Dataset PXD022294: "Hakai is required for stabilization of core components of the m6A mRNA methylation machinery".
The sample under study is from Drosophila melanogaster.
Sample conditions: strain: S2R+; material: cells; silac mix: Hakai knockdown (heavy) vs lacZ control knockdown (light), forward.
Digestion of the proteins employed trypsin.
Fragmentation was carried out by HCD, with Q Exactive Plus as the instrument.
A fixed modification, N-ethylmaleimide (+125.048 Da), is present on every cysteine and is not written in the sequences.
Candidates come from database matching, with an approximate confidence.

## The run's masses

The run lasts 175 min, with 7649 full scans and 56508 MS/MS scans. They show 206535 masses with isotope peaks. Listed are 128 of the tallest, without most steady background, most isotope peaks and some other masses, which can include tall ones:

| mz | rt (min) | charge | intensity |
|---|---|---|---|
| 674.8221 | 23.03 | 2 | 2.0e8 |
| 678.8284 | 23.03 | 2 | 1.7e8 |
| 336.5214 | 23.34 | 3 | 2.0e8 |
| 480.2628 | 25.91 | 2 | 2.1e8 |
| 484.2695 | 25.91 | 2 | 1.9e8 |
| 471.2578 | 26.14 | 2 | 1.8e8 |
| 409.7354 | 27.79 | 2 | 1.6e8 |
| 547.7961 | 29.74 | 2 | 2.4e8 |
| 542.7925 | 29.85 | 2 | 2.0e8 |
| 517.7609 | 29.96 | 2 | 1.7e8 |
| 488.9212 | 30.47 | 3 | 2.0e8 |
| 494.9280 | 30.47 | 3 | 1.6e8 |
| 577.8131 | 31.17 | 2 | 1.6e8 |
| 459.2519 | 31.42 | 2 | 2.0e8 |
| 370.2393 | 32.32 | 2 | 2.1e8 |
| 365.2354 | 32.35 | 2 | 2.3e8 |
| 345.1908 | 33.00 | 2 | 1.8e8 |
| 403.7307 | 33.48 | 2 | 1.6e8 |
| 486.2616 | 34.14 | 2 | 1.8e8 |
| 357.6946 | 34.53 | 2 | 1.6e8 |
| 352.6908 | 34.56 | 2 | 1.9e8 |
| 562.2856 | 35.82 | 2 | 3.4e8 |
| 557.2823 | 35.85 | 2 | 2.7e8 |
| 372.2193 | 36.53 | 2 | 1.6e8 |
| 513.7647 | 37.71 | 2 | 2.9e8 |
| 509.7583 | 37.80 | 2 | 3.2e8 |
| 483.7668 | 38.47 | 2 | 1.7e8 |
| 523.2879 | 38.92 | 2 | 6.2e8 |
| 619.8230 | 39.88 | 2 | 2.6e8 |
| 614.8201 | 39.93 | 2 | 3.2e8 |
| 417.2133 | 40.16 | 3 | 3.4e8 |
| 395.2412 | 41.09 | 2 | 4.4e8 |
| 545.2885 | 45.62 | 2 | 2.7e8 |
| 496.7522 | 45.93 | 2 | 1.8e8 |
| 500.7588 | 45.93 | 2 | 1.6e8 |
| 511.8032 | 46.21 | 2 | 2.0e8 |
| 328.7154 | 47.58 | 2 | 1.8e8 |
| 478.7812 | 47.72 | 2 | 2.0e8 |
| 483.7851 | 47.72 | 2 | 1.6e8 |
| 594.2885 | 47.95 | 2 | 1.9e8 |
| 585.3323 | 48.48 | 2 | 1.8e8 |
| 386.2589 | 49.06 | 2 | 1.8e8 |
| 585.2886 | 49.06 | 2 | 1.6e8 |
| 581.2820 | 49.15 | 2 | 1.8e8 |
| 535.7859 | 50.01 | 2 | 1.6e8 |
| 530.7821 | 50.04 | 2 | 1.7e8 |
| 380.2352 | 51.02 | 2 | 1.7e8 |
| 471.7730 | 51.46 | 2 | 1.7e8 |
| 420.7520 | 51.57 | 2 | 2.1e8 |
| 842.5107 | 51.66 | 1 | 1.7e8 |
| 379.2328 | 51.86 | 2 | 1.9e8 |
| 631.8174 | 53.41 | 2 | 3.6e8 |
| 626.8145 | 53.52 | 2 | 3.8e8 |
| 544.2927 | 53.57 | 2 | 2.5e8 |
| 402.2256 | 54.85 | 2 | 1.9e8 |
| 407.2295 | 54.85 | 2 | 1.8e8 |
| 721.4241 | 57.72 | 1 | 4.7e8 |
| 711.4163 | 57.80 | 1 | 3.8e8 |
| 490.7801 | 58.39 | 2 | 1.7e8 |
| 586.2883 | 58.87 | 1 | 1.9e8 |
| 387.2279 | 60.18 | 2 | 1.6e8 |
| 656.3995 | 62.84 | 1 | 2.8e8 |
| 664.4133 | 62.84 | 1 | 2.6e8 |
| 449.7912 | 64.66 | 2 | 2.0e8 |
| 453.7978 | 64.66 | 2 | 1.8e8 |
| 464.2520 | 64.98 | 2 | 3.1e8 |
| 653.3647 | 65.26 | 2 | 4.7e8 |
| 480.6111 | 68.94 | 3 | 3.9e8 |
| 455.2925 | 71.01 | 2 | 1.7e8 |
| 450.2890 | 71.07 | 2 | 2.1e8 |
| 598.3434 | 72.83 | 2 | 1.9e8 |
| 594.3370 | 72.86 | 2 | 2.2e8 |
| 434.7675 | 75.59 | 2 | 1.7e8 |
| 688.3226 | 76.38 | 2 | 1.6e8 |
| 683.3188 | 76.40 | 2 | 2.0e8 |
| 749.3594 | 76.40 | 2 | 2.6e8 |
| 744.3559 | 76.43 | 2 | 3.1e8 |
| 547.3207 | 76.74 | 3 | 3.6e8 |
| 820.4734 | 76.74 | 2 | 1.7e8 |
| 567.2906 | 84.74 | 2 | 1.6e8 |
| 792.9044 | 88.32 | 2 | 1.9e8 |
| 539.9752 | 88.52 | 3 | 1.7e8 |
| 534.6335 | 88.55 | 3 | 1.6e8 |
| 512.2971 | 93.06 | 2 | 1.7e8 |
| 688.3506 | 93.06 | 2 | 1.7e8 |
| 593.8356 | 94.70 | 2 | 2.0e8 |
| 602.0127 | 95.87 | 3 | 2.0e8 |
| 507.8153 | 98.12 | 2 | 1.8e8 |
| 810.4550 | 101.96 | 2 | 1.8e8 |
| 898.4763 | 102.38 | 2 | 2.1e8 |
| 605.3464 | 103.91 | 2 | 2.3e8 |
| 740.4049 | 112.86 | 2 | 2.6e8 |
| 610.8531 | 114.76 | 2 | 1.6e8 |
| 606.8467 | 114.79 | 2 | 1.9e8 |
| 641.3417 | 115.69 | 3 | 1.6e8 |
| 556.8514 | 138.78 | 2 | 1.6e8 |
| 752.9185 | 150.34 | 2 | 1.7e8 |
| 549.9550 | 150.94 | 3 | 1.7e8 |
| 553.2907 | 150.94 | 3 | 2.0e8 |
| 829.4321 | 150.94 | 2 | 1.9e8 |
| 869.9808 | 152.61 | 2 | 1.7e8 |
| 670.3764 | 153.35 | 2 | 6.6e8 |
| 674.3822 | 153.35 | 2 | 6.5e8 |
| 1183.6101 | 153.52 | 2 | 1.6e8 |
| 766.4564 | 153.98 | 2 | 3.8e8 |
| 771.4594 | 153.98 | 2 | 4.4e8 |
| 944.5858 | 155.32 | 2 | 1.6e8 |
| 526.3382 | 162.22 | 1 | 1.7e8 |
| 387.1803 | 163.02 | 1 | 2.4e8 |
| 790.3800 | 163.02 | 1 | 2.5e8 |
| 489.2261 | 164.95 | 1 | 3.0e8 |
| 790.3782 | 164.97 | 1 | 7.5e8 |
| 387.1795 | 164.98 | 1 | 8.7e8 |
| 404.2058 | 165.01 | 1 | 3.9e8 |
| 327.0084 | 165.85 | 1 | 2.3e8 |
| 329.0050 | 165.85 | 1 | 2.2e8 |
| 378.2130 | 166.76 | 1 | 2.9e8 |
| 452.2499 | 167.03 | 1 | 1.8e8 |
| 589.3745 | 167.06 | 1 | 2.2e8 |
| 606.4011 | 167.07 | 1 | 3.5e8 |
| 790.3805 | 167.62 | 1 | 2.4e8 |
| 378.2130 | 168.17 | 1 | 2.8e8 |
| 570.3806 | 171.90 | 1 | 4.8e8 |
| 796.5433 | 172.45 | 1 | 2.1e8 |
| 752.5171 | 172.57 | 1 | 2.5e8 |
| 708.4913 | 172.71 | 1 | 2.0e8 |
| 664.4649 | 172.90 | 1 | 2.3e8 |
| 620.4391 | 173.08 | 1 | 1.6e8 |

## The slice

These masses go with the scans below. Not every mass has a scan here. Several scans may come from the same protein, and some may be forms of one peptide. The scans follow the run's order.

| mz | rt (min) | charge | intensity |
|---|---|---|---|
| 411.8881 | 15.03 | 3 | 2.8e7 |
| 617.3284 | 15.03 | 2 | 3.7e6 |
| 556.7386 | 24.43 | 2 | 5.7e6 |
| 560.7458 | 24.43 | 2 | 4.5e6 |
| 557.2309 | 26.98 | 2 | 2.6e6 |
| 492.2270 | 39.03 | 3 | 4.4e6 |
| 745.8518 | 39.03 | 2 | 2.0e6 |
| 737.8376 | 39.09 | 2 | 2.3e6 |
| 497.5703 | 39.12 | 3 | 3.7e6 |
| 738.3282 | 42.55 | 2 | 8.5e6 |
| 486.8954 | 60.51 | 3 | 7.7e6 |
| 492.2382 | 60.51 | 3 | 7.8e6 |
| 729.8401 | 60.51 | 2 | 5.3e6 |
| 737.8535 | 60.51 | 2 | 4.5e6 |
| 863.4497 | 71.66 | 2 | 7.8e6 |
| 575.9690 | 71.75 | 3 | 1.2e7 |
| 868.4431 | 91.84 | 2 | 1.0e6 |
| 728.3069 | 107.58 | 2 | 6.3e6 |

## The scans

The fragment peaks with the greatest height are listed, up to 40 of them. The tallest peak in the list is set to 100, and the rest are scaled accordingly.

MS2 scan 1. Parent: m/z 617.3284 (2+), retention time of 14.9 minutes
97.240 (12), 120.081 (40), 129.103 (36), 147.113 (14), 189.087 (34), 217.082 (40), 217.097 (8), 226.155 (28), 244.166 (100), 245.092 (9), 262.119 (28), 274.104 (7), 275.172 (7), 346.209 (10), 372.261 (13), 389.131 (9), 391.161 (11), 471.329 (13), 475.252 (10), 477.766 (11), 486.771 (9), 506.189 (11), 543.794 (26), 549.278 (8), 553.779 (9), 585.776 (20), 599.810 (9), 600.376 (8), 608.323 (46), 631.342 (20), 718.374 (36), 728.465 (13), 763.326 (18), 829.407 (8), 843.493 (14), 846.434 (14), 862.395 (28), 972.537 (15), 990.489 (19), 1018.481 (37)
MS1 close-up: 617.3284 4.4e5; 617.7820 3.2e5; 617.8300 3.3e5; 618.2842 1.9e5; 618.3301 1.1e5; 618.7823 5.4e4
Peptide: FNEDKEVKPK (confidence 99%)
Fragment ions:
97.240 12 ?
120.081 40 immonium F
129.103 36 y1-H2O
147.113 14 y1
189.087 34 ?
217.082 40 ?
217.097 8 ?
226.155 28 y2-H2O
244.166 100 y2
245.092 9 b2-NH3
262.119 28 b2
274.104 7 ?
275.172 7 ?
346.209 10 ?
372.261 13 y3
389.131 9 ?
391.161 11 b3
471.329 13 y4
475.252 10 ?
477.766 11 y8-H2O²⁺
486.771 9 y8²⁺
506.189 11 b4
543.794 26 y9²⁺
549.278 8 ?
553.779 9 ?
585.776 20 ?
599.810 9 ?
600.376 8 y5
608.323 46 parent-H2O²⁺
631.342 20 ?
718.374 36 ?
728.465 13 y6
763.326 18 b6
829.407 8 ?
843.493 14 y7
846.434 14 ?
862.395 28 b7
972.537 15 y8
990.489 19 b8
1018.481 37 ?
Probably mixed in: SEGDQSGVEAGAK, charge 2, m/z 617.78; its peaks: b2 217.08, b3 274.10, y3 275.17, y4 346.21, b4 389.13, y5 475.25, y7 631.34, y8 718.37, y9 846.43, y11 1018.48

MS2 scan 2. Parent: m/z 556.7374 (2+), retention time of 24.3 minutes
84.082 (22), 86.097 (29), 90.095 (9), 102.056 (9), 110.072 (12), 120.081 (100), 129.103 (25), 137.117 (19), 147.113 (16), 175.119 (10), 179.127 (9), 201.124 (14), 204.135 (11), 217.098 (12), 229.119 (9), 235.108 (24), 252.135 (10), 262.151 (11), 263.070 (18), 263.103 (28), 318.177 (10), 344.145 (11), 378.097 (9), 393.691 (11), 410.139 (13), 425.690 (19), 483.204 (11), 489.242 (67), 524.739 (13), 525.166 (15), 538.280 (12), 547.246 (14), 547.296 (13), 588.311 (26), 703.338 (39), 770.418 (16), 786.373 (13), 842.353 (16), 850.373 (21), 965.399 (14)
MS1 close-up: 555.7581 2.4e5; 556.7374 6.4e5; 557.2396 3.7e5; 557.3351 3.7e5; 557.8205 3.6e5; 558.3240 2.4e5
Peptide: FDM(ox)DVGNNGK (confidence 99%)
Fragment ions:
84.082 22 immonium K-NH3
86.097 29 ?
90.095 9 ?
102.056 9 ?
110.072 12 ?
120.081 100 immonium F
129.103 25 y1-H2O
137.117 19 ?
147.113 16 y1
175.119 10 ?
179.127 9 ?
201.124 14 ?
204.135 11 y2
217.098 12 ?
229.119 9 ?
235.108 24 a2
252.135 10 ?
262.151 11 ?
263.070 18 int. DM(ox)
263.103 28 b2
318.177 10 y3
344.145 11 ?
378.097 9 int. DM(ox)D
393.691 11 y8-CH4SO²⁺
410.139 13 b3
425.690 19 y8²⁺
483.204 11 y9²⁺
489.242 67 y5
524.739 13 parent-CH4SO²⁺
525.166 15 b4
538.280 12 ?
547.246 14 ?
547.296 13 ?
588.311 26 y6
703.338 39 y7
770.418 16 ?
786.373 13 y8-CH4SO
842.353 16 ?
850.373 21 y8
965.399 14 y9

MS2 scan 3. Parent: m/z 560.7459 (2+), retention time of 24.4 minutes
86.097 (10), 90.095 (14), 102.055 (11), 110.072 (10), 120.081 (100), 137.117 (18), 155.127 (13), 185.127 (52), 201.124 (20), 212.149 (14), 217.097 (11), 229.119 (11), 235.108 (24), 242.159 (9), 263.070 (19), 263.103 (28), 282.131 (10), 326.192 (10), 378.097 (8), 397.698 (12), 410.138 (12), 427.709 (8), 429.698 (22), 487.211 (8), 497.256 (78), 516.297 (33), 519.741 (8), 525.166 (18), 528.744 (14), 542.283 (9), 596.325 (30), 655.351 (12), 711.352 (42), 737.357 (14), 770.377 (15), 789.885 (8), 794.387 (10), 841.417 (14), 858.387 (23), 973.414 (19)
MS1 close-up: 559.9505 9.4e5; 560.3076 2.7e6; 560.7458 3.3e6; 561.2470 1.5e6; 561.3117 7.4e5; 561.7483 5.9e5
Compared with scan 2, the neutral mass is about 8.02 Da heavier. The peaks in common include that scan's b2, b3 and b4. Moved by the same mass: scan 2's y1 to 155.13, y2 to 212.15, y3 to 326.19, y5 to 497.26, y6 to 596.33.
Peptide: FDM(ox)DVGNNGK(+8) (confidence 99%)
Fragment ions:
86.097 10 ?
90.095 14 ?
102.055 11 ?
110.072 10 ?
120.081 100 immonium F
137.117 18 y1-H2O
155.127 13 y1
185.127 52 ?
201.124 20 ?
212.149 14 y2
217.097 11 ?
229.119 11 ?
235.108 24 a2
242.159 9 ?
263.070 19 int. DM(ox)
263.103 28 b2
282.131 10 ?
326.192 10 y3
378.097 8 int. DM(ox)D
397.698 12 y8-CH4SO²⁺
410.138 12 b3
427.709 8 ?
429.698 22 y8²⁺
487.211 8 y9²⁺
497.256 78 y5
516.297 33 ?
519.741 8 ?
525.166 18 b4
528.744 14 parent-CH4SO²⁺
542.283 9 ?
596.325 30 y6
655.351 12 ?
711.352 42 y7
737.357 14 ?
770.377 15 ?
789.885 8 ?
794.387 10 y8-CH4SO
841.417 14 ?
858.387 23 y8
973.414 19 y9

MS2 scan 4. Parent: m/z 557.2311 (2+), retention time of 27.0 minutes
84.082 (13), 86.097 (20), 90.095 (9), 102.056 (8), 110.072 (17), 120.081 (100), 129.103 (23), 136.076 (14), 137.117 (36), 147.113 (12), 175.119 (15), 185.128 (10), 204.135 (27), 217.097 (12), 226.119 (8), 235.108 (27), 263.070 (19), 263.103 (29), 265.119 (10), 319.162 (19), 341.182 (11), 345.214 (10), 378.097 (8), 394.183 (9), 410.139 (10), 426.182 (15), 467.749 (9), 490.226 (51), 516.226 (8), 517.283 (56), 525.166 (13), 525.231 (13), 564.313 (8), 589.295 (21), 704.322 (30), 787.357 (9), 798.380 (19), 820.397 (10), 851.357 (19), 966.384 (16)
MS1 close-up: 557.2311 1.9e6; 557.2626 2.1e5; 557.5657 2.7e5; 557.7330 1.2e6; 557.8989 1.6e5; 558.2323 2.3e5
Relative to scan 2, this peptide measures about 0.99 Da heavier. Shared peaks include that scan's b2, b3, b4, y1 and y2. Moved by the same mass: that scan's y3 to 319.16, y5 to 490.23, y6 to 589.30, y7 to 704.32, y8 to 851.36.
Peptide: FDM(ox)DVGNN(deam)GK (confidence 98%)
Fragment ions:
84.082 13 immonium K-NH3
86.097 20 ?
90.095 9 ?
102.056 8 ?
110.072 17 ?
120.081 100 immonium F
129.103 23 y1-H2O
136.076 14 ?
137.117 36 ?
147.113 12 y1
175.119 15 ?
185.128 10 ?
204.135 27 y2
217.097 12 ?
226.119 8 ?
235.108 27 a2
263.070 19 int. DM(ox)
263.103 29 b2
265.119 10 ?
319.162 19 y3
341.182 11 ?
345.214 10 ?
378.097 8 int. DM(ox)D
394.183 9 y8-CH4SO²⁺
410.139 10 b3
426.182 15 y8²⁺
467.749 9 ?
490.226 51 y5
516.226 8 ?
517.283 56 ?
525.166 13 b4
525.231 13 parent-CH4SO²⁺
564.313 8 ?
589.295 21 y6
704.322 30 y7
787.357 9 y8-CH4SO
798.380 19 ?
820.397 10 ?
851.357 19 y8
966.384 16 y9

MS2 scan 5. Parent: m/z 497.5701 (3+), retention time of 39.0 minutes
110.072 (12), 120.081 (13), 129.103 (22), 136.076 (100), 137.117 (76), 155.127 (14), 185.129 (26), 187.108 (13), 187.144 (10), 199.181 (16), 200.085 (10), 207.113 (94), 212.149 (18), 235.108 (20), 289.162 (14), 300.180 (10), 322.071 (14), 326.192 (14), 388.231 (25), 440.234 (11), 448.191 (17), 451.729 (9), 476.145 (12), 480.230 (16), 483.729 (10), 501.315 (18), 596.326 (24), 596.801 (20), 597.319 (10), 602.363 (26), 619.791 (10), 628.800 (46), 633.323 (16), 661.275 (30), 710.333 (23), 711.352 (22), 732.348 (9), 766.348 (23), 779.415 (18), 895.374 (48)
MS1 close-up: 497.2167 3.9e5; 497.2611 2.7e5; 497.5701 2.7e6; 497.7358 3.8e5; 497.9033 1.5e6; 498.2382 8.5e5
Relative to scan 3, this peptide measures about 370.21 Da heavier. The peaks in common include that scan's y1, y2, y3, y6 and y7. Moved by the same mass: that scan's b4 to 895.37 (b7 here).
Peptide: AYK(+8)FDM(ox)DVGNNGK(+8) (confidence 99%)
Fragment ions:
110.072 12 ?
120.081 13 immonium F
129.103 22 ?
136.076 100 immonium Y
137.117 76 y1-H2O
155.127 14 y1
185.129 26 ?
187.108 13 ?
187.144 10 ?
199.181 16 ?
200.085 10 ?
207.113 94 a2
212.149 18 y2
235.108 20 b2
289.162 14 ?
300.180 10 int. YK(+8)
322.071 14 ?
326.192 14 y3
388.231 25 ?
440.234 11 y4
448.191 17 b7²⁺
451.729 9 ?
476.145 12 ?
480.230 16 y5-NH3
483.729 10 ?
501.315 18 ?
596.326 24 y6
596.801 20 y11-CH4SO²⁺
597.319 10 ?
602.363 26 ?
619.791 10 y11-H2O²⁺
628.800 46 y11²⁺
633.323 16 ?
661.275 30 ?
710.333 23 y12²⁺
711.352 22 y7
732.348 9 ?
766.348 23 ?
779.415 18 ?
895.374 48 b7

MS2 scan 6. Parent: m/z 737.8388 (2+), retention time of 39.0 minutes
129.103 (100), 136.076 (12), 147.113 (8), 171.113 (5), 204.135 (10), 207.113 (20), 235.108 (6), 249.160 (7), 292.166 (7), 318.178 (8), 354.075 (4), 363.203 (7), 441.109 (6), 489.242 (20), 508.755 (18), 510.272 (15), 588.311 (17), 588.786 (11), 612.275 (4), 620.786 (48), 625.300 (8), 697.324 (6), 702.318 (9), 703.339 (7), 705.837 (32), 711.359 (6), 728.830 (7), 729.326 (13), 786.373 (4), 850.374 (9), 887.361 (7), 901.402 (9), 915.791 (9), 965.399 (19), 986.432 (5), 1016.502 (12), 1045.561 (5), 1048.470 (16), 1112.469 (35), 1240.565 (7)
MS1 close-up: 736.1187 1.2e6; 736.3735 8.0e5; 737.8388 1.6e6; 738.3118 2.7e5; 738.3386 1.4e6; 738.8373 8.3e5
Relative to scan 5, the neutral mass is about 16.03 Da lighter. Recurring here: that scan's b2. Moved by the same mass, divided by the ion's charge: scan 5's y11²⁺ to 620.79, y12²⁺ to 702.32.
Peptide: AYKFDM(ox)DVGNNGK (confidence 99%)
Fragment ions:
129.103 100 y1-H2O
136.076 12 immonium Y
147.113 8 y1
171.113 5 ?
204.135 10 y2
207.113 20 a2
235.108 6 b2
249.160 7 ?
292.166 7 int. YK
318.178 8 y3
354.075 4 ?
363.203 7 b3
441.109 6 ?
489.242 20 y5
508.755 18 ?
510.272 15 b4
588.311 17 y6
588.786 11 y11-CH4SO²⁺
612.275 4 y11-NH3²⁺
620.786 48 y11²⁺
625.300 8 b5
697.324 6 ?
702.318 9 y12²⁺
703.339 7 y7
705.837 32 parent-CH4SO²⁺
711.359 6 ?
728.830 7 parent-H2O²⁺
729.326 13 parent-NH3²⁺
786.373 4 y8-CH4SO
850.374 9 y8
887.361 7 b7
901.402 9 y9-CH4SO
915.791 9 ?
965.399 19 y9
986.432 5 b8
1016.502 12 ?
1045.561 5 ?
1048.470 16 y10-CH4SO
1112.469 35 y10
1240.565 7 y11

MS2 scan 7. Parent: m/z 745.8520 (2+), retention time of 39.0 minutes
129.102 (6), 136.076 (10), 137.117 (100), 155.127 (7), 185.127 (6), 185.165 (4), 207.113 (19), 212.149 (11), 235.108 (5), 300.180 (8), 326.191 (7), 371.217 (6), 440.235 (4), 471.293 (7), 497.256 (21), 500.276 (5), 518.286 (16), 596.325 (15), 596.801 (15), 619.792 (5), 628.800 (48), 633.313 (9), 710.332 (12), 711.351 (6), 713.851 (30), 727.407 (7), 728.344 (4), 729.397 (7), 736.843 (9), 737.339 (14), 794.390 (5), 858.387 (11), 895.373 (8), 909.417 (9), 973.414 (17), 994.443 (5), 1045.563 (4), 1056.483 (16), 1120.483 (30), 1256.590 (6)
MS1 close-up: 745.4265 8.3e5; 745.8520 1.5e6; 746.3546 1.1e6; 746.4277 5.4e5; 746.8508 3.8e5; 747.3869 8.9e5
Same neutral mass as scan 5, at another charge and at about the same time. Shared peaks include scan 5's y1, y2, y3, y4, y6, y7, y11²⁺ and y12²⁺.
Peptide: AYK(+8)FDM(ox)DVGNNGK(+8) (confidence 99%)
Fragment ions:
129.102 6 ?
136.076 10 immonium Y
137.117 100 y1-H2O
155.127 7 y1
185.127 6 ?
185.165 4 ?
207.113 19 a2
212.149 11 y2
235.108 5 b2
300.180 8 int. YK(+8)
326.191 7 y3
371.217 6 b3
440.235 4 y4
471.293 7 ?
497.256 21 y5
500.276 5 b4-H2O
518.286 16 b4
596.325 15 y6
596.801 15 y11-CH4SO²⁺
619.792 5 y11-H2O²⁺
628.800 48 y11²⁺
633.313 9 b5
710.332 12 y12²⁺
711.351 6 y7
713.851 30 parent-CH4SO²⁺
727.407 7 ?
728.344 4 ?
729.397 7 ?
736.843 9 parent-H2O²⁺
737.339 14 parent-NH3²⁺
794.390 5 y8-CH4SO
858.387 11 y8
895.373 8 b7
909.417 9 y9-CH4SO
973.414 17 y9
994.443 5 b8
1045.563 4 ?
1056.483 16 y10-CH4SO
1120.483 30 y10
1256.590 6 y11

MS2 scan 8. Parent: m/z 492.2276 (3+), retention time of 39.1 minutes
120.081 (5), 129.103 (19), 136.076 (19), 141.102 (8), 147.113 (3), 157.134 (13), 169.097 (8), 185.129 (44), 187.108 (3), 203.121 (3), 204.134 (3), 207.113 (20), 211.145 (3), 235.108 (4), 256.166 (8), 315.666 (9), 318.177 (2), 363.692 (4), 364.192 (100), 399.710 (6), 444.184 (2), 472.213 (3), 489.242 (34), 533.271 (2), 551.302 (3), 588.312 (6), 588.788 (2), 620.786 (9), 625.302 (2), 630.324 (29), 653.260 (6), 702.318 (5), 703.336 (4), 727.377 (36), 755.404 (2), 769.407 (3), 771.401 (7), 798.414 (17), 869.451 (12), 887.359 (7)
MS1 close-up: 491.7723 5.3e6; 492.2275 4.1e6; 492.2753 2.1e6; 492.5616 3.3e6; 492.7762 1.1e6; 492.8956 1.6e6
The same neutral mass as scan 6, at another charge and at about the same time. Shared peaks include that scan's y1, y2, y3, y5, y6, y7, y11²⁺ and y12²⁺.
Peptide: AYKFDM(ox)DVGNNGK (confidence 99%)
Fragment ions:
120.081 5 immonium F
129.103 19 y1-H2O
136.076 19 immonium Y
141.102 8 ?
147.113 3 y1
157.134 13 ?
169.097 8 ?
185.129 44 ?
187.108 3 y2-NH3
203.121 3 ?
204.134 3 y2
207.113 20 a2
211.145 3 ?
235.108 4 b2
256.166 8 ?
315.666 9 ?
318.177 2 y3
363.692 4 ?
364.192 100 ?
399.710 6 ?
444.184 2 b7²⁺
472.213 3 y5-NH3
489.242 34 y5
533.271 2 ?
551.302 3 ?
588.312 6 y6
588.788 2 y11-CH4SO²⁺
620.786 9 y11²⁺
625.302 2 b5
630.324 29 ?
653.260 6 ?
702.318 5 y12²⁺
703.336 4 y7
727.377 36 ?
755.404 2 ?
769.407 3 ?
771.401 7 ?
798.414 17 ?
869.451 12 ?
887.359 7 b7

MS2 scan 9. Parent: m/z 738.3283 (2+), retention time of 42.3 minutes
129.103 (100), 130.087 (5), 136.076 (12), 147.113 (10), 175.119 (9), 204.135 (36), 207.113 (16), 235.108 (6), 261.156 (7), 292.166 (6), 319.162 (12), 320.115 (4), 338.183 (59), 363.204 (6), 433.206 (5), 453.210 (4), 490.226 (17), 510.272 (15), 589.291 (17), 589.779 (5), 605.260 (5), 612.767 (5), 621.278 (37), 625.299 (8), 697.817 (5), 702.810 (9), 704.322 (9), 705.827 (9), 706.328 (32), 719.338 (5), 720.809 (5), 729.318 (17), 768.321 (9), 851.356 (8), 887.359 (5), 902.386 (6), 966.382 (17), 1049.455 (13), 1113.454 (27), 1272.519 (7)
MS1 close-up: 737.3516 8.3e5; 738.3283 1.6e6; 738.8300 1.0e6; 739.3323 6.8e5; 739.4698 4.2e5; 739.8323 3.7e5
Against scan 6, the neutral mass is about 0.98 Da heavier. The peaks in common include scan 6's b2, b3, b4, b5, b7, y1 and y2. Shifted by that mass: that scan's y3 to 319.16, y5 to 490.23, y6 to 589.29, y7 to 704.32, y8 to 851.36.
Peptide: AYKFDM(ox)DVGNN(deam)GK (confidence 99%)
Fragment ions:
129.103 100 y1-H2O
130.087 5 y1-NH3
136.076 12 immonium Y
147.113 10 y1
175.119 9 ?
204.135 36 y2
207.113 16 a2
235.108 6 b2
261.156 7 ?
292.166 6 int. YK
319.162 12 y3
320.115 4 ?
338.183 59 ?
363.204 6 b3
433.206 5 y4
453.210 4 ?
490.226 17 y5
510.272 15 b4
589.291 17 y6
589.779 5 ?
605.260 5 ?
612.767 5 y11-NH3²⁺
621.278 37 y11²⁺
625.299 8 b5
697.817 5 ?
702.810 9 y12²⁺
704.322 9 y7
705.827 9 ?
706.328 32 parent-CH4SO²⁺
719.338 5 ?
720.809 5 ?
729.318 17 parent-H2O²⁺
768.321 9 ?
851.356 8 y8
887.359 5 b7
902.386 6 y9-CH4SO
966.382 17 y9
1049.455 13 y10-CH4SO
1113.454 27 y10
1272.519 7 b11

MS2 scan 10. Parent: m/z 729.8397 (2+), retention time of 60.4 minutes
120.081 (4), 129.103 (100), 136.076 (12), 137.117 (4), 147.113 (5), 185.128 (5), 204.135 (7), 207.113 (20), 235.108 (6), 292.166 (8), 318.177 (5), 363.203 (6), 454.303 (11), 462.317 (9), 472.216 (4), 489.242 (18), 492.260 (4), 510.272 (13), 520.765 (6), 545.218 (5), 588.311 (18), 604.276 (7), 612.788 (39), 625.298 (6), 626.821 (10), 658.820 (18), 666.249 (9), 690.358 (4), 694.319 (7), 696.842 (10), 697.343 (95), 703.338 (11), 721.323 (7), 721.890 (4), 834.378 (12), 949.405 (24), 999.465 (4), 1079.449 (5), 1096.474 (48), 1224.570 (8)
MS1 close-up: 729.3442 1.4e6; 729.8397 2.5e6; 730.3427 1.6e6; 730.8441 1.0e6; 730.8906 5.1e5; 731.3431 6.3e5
Compared with scan 8, this peptide measures about 16.00 Da lighter. The peaks in common include scan 8's b2, b5, y1, y2, y3, y5, y6 and y7. Moved by the same mass, divided by the ion's charge: scan 8's y11²⁺ to 612.79, y12²⁺ to 694.32.
Peptide: AYKFDMDVGNNGK (confidence 99%)
Fragment ions:
120.081 4 immonium F
129.103 100 y1-H2O
136.076 12 immonium Y
137.117 4 ?
147.113 5 y1
185.128 5 ?
204.135 7 y2
207.113 20 a2
235.108 6 b2
292.166 8 int. YK
318.177 5 y3
363.203 6 b3
454.303 11 ?
462.317 9 ?
472.216 4 y5-NH3
489.242 18 y5
492.260 4 b4-H2O
510.272 13 b4
520.765 6 ?
545.218 5 ?
588.311 18 y6
604.276 7 y11-NH3²⁺
612.788 39 y11²⁺
625.298 6 b5
626.821 10 ?
658.820 18 ?
666.249 9 ?
690.358 4 ?
694.319 7 y12²⁺
696.842 10 ?
697.343 95 ?
703.338 11 y7
721.323 7 parent-NH3²⁺
721.890 4 ?
834.378 12 y8
949.405 24 y9
999.465 4 ?
1079.449 5 y10-NH3
1096.474 48 y10
1224.570 8 y11

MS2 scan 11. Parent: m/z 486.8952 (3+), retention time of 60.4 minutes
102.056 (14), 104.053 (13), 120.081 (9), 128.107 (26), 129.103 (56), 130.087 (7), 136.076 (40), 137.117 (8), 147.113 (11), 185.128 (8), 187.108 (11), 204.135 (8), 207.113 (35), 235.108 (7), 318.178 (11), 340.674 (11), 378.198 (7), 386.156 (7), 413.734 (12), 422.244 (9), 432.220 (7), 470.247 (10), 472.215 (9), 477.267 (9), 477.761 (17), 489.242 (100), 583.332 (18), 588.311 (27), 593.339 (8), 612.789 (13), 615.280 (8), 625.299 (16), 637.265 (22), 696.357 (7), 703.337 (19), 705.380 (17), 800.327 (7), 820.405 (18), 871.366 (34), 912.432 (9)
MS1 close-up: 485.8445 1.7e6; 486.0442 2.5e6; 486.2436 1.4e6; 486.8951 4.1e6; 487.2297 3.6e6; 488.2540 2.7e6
The same neutral mass as scan 10, at another charge and at about the same time. The peaks in common include that scan's b5, y1, y2, y3, y5, y6, y7 and y11²⁺.
Peptide: AYKFDMDVGNNGK (confidence 99%)
Fragment ions:
102.056 14 ?
104.053 13 immonium M
120.081 9 immonium F
128.107 26 ?
129.103 56 y1-H2O
130.087 7 y1-NH3
136.076 40 immonium Y
137.117 8 ?
147.113 11 y1
185.128 8 ?
187.108 11 y2-NH3
204.135 8 y2
207.113 35 a2
235.108 7 b2
318.178 11 y3
340.674 11 ?
378.198 7 ?
386.156 7 ?
413.734 12 ?
422.244 9 ?
432.220 7 y4
470.247 10 ?
472.215 9 y5-NH3
477.267 9 ?
477.761 17 ?
489.242 100 y5
583.332 18 ?
588.311 27 y6
593.339 8 ?
612.789 13 y11²⁺
615.280 8 ?
625.299 16 b5
637.265 22 ?
696.357 7 ?
703.337 19 y7
705.380 17 ?
800.327 7 ?
820.405 18 ?
871.366 34 b7
912.432 9 ?

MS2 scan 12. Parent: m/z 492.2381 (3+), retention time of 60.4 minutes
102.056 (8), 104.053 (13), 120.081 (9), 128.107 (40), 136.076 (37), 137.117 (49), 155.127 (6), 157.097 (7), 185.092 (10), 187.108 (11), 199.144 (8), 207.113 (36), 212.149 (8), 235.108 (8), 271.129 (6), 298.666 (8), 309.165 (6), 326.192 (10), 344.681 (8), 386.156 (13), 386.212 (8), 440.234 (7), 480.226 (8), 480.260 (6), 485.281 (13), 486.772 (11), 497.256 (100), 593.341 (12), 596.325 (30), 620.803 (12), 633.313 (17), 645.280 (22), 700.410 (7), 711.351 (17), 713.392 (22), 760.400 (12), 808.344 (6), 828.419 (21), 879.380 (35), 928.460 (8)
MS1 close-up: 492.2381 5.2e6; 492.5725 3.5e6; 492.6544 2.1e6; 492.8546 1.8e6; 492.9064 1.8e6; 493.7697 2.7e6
Relative to scan 5, the neutral mass is about 16.00 Da lighter. Shared peaks include scan 5's b2, y1, y2, y3, y4, y6 and y7. Shifted by that mass, divided by the ion's charge: that scan's b7 to 879.38, y11²⁺ to 620.80.
Peptide: AYK(+8)FDMDVGNNGK(+8) (confidence 99%)
Fragment ions:
102.056 8 ?
104.053 13 immonium M
120.081 9 immonium F
128.107 40 ?
136.076 37 immonium Y
137.117 49 y1-H2O
155.127 6 y1
157.097 7 int. VG
185.092 10 ?
187.108 11 ?
199.144 8 ?
207.113 36 a2
212.149 8 y2
235.108 8 b2
271.129 6 ?
298.666 8 y6²⁺
309.165 6 y3-NH3
326.192 10 y3
344.681 8 ?
386.156 13 ?
386.212 8 ?
440.234 7 y4
480.226 8 y5-NH3
480.260 6 ?
485.281 13 ?
486.772 11 ?
497.256 100 y5
593.341 12 ?
596.325 30 y6
620.803 12 y11²⁺
633.313 17 b5
645.280 22 ?
700.410 7 ?
711.351 17 y7
713.392 22 ?
760.400 12 ?
808.344 6 ?
828.419 21 ?
879.380 35 b7
928.460 8 ?

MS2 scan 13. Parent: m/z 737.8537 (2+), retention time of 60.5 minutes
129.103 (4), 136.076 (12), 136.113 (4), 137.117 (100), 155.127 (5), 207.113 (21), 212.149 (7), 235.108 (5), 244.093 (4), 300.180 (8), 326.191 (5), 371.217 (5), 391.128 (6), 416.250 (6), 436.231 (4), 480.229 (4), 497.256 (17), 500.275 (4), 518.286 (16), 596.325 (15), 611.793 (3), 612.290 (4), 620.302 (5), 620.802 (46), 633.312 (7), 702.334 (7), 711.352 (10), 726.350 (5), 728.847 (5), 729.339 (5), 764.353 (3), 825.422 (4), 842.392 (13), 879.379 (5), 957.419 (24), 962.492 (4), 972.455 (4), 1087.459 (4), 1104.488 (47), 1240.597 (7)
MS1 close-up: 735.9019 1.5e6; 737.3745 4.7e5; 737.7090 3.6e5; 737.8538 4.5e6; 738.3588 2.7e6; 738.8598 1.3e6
The same neutral mass as scan 12, in a different charge state and at about the same time. Shared peaks include scan 12's b7, y1, y2, y3, y5, y6, y7 and y11²⁺.
Peptide: AYK(+8)FDMDVGNNGK(+8) (confidence 99%)
Fragment ions:
129.103 4 ?
136.076 12 immonium Y
136.113 4 ?
137.117 100 y1-H2O
155.127 5 y1
207.113 21 a2
212.149 7 y2
235.108 5 b2
244.093 4 ?
300.180 8 int. YK(+8)
326.191 5 y3
371.217 5 b3
391.128 6 ?
416.250 6 ?
436.231 4 ?
480.229 4 y5-NH3
497.256 17 y5
500.275 4 b4-H2O
518.286 16 b4
596.325 15 y6
611.793 3 y11-H2O²⁺
612.290 4 y11-NH3²⁺
620.302 5 ?
620.802 46 y11²⁺
633.312 7 b5
702.334 7 y12²⁺
711.352 10 y7
726.350 5 ?
728.847 5 parent-H2O²⁺
729.339 5 parent-NH3²⁺
764.353 3 b6
825.422 4 ?
842.392 13 y8
879.379 5 b7
957.419 24 y9
962.492 4 ?
972.455 4 ?
1087.459 4 y10-NH3
1104.488 47 y10
1240.597 7 y11

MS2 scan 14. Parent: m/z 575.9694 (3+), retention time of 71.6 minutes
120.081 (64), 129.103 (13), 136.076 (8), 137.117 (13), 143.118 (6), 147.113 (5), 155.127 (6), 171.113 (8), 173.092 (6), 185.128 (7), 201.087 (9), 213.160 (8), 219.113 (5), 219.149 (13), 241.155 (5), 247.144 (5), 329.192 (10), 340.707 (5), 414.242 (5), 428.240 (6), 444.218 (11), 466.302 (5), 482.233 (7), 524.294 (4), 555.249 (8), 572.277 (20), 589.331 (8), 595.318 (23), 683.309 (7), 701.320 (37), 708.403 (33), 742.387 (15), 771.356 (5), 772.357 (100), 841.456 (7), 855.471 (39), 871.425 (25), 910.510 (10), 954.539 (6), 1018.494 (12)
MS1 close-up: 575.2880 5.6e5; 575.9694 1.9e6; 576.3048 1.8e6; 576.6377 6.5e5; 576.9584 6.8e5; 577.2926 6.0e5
Peptide: TDK(+8)EIIFVAEQDSSK(+8) (confidence 99%)
Fragment ions:
120.081 64 immonium F
129.103 13 ?
136.076 8 ?
137.117 13 y1-H2O
143.118 6 int. VA-CO
147.113 5 ?
155.127 6 y1
171.113 8 int. VA
173.092 6 int. AE-CO
185.128 7 ?
201.087 9 int. AE
213.160 8 ?
219.113 5 ?
219.149 13 int. FV-CO
241.155 5 ?
247.144 5 int. FV
329.192 10 y3
340.707 5 ?
414.242 5 ?
428.240 6 b7²⁺
444.218 11 y4
466.302 5 ?
482.233 7 b4
524.294 4 ?
555.249 8 y5-NH3
572.277 20 y5
589.331 8 ?
595.318 23 b5
683.309 7 y6-H2O
701.320 37 y6
708.403 33 b6
742.387 15 ?
771.356 5 ?
772.357 100 y7
841.456 7 ?
855.471 39 b7
871.425 25 y8
910.510 10 ?
954.539 6 b8
1018.494 12 y9

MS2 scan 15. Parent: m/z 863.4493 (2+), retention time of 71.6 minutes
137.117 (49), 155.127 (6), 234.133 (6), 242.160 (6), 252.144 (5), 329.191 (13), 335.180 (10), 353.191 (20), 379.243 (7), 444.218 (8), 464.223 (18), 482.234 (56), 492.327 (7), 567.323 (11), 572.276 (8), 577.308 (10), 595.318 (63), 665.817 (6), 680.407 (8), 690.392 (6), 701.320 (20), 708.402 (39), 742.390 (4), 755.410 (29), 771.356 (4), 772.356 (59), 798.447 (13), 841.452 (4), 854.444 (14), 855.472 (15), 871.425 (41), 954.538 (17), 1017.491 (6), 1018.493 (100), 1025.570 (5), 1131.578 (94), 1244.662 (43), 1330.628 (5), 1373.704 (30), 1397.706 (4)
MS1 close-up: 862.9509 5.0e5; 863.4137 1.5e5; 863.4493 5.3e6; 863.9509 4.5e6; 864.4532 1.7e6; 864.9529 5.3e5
Same neutral mass as scan 14, in a different charge state and at about the same time. Shared peaks include scan 14's y1, y3, y4, y5, y6, y7, y8 and y9.
Peptide: TDK(+8)EIIFVAEQDSSK(+8) (confidence 99%)
Fragment ions:
137.117 49 y1-H2O
155.127 6 y1
234.133 6 ?
242.160 6 y2
252.144 5 int. DK(+8)
329.191 13 y3
335.180 10 b3-H2O
353.191 20 b3
379.243 7 int. K(+8)EI
444.218 8 y4
464.223 18 b4-H2O
482.234 56 b4
492.327 7 int. K(+8)EII
567.323 11 a5
572.276 8 y5
577.308 10 b5-H2O
595.318 63 b5
665.817 6 ?
680.407 8 a6
690.392 6 b6-H2O
701.320 20 y6
708.402 39 b6
742.390 4 ?
755.410 29 y13²⁺
771.356 4 ?
772.356 59 y7
798.447 13 ?
841.452 4 ?
854.444 14 parent-H2O²⁺
855.472 15 b7
871.425 41 y8
954.538 17 b8
1017.491 6 ?
1018.493 100 y9
1025.570 5 b9
1131.578 94 y10
1244.662 43 y11
1330.628 5 ?
1373.704 30 y12
1397.706 4 b12

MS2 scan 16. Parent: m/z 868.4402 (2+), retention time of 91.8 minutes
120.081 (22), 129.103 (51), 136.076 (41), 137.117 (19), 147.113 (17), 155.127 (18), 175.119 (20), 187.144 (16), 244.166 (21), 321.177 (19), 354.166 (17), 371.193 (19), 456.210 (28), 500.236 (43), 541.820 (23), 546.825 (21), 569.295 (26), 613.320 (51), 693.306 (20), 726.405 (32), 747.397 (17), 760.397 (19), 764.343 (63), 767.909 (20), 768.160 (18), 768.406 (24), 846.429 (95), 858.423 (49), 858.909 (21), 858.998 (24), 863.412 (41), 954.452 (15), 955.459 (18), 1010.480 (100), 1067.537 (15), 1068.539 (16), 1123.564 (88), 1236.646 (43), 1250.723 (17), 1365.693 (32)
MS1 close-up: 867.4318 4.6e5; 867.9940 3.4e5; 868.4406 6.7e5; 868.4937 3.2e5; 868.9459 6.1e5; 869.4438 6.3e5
Peptide: (+26)-TDKEIIFVAEQDSSK (confidence 90%)
Fragment ions:
120.081 22 immonium F
129.103 51 y1-H2O
136.076 41 ?
137.117 19 ?
147.113 17 y1
155.127 18 ?
175.119 20 ?
187.144 16 ?
244.166 21 ?
321.177 19 y3
354.166 17 b3-NH3
371.193 19 b3
456.210 28 ?
500.236 43 b4
541.820 23 ?
546.825 21 ?
569.295 26 ?
613.320 51 b5
693.306 20 y6
726.405 32 b6
747.397 17 y13²⁺
760.397 19 ?
764.343 63 y7
767.909 20 ?
768.160 18 ?
768.406 24 ?
846.429 95 ?
858.423 49 ?
858.909 21 ?
858.998 24 ?
863.412 41 y8
954.452 15 ?
955.459 18 ?
1010.480 100 y9
1067.537 15 ?
1068.539 16 ?
1123.564 88 y10
1236.646 43 y11
1250.723 17 ?
1365.693 32 y12

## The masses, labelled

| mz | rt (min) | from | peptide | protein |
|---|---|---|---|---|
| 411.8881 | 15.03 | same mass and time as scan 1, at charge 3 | FNEDKEVKPK | OstDelta |
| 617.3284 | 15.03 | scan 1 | FNEDKEVKPK | OstDelta |
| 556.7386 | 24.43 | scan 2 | FDM(ox)DVGNNGK | OstDelta |
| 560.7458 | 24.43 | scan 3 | FDM(ox)DVGNNGK(+8) | OstDelta |
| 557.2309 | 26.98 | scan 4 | FDM(ox)DVGNN(deam)GK | OstDelta |
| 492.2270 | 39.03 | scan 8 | AYKFDM(ox)DVGNNGK | OstDelta |
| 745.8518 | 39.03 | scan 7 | AYK(+8)FDM(ox)DVGNNGK(+8) | OstDelta |
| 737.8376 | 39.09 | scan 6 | AYKFDM(ox)DVGNNGK | OstDelta |
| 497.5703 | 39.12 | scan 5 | AYK(+8)FDM(ox)DVGNNGK(+8) | OstDelta |
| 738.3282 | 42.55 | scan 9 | AYKFDM(ox)DVGNN(deam)GK | OstDelta |
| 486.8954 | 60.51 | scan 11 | AYKFDMDVGNNGK | OstDelta |
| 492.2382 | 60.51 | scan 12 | AYK(+8)FDMDVGNNGK(+8) | OstDelta |
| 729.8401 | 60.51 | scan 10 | AYKFDMDVGNNGK | OstDelta |
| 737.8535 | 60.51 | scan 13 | AYK(+8)FDMDVGNNGK(+8) | OstDelta |
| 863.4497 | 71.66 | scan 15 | TDK(+8)EIIFVAEQDSSK(+8) | OstDelta |
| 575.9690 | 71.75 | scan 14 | TDK(+8)EIIFVAEQDSSK(+8) | OstDelta |
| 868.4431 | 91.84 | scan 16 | (+26)-TDKEIIFVAEQDSSK | OstDelta |
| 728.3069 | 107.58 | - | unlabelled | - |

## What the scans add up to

- Scans 1, 2, 3, 4, 5, 6, 7, 8, 9, 10, 11, 12, 13, 14, 15 and 16: 4 peptides of Dolichyl-diphosphooligosaccharide--protein glycosyltransferase subunit 2 (OstDelta, Q7K110). These scans cover residues 445-472 and 507-516 of its 634 residues.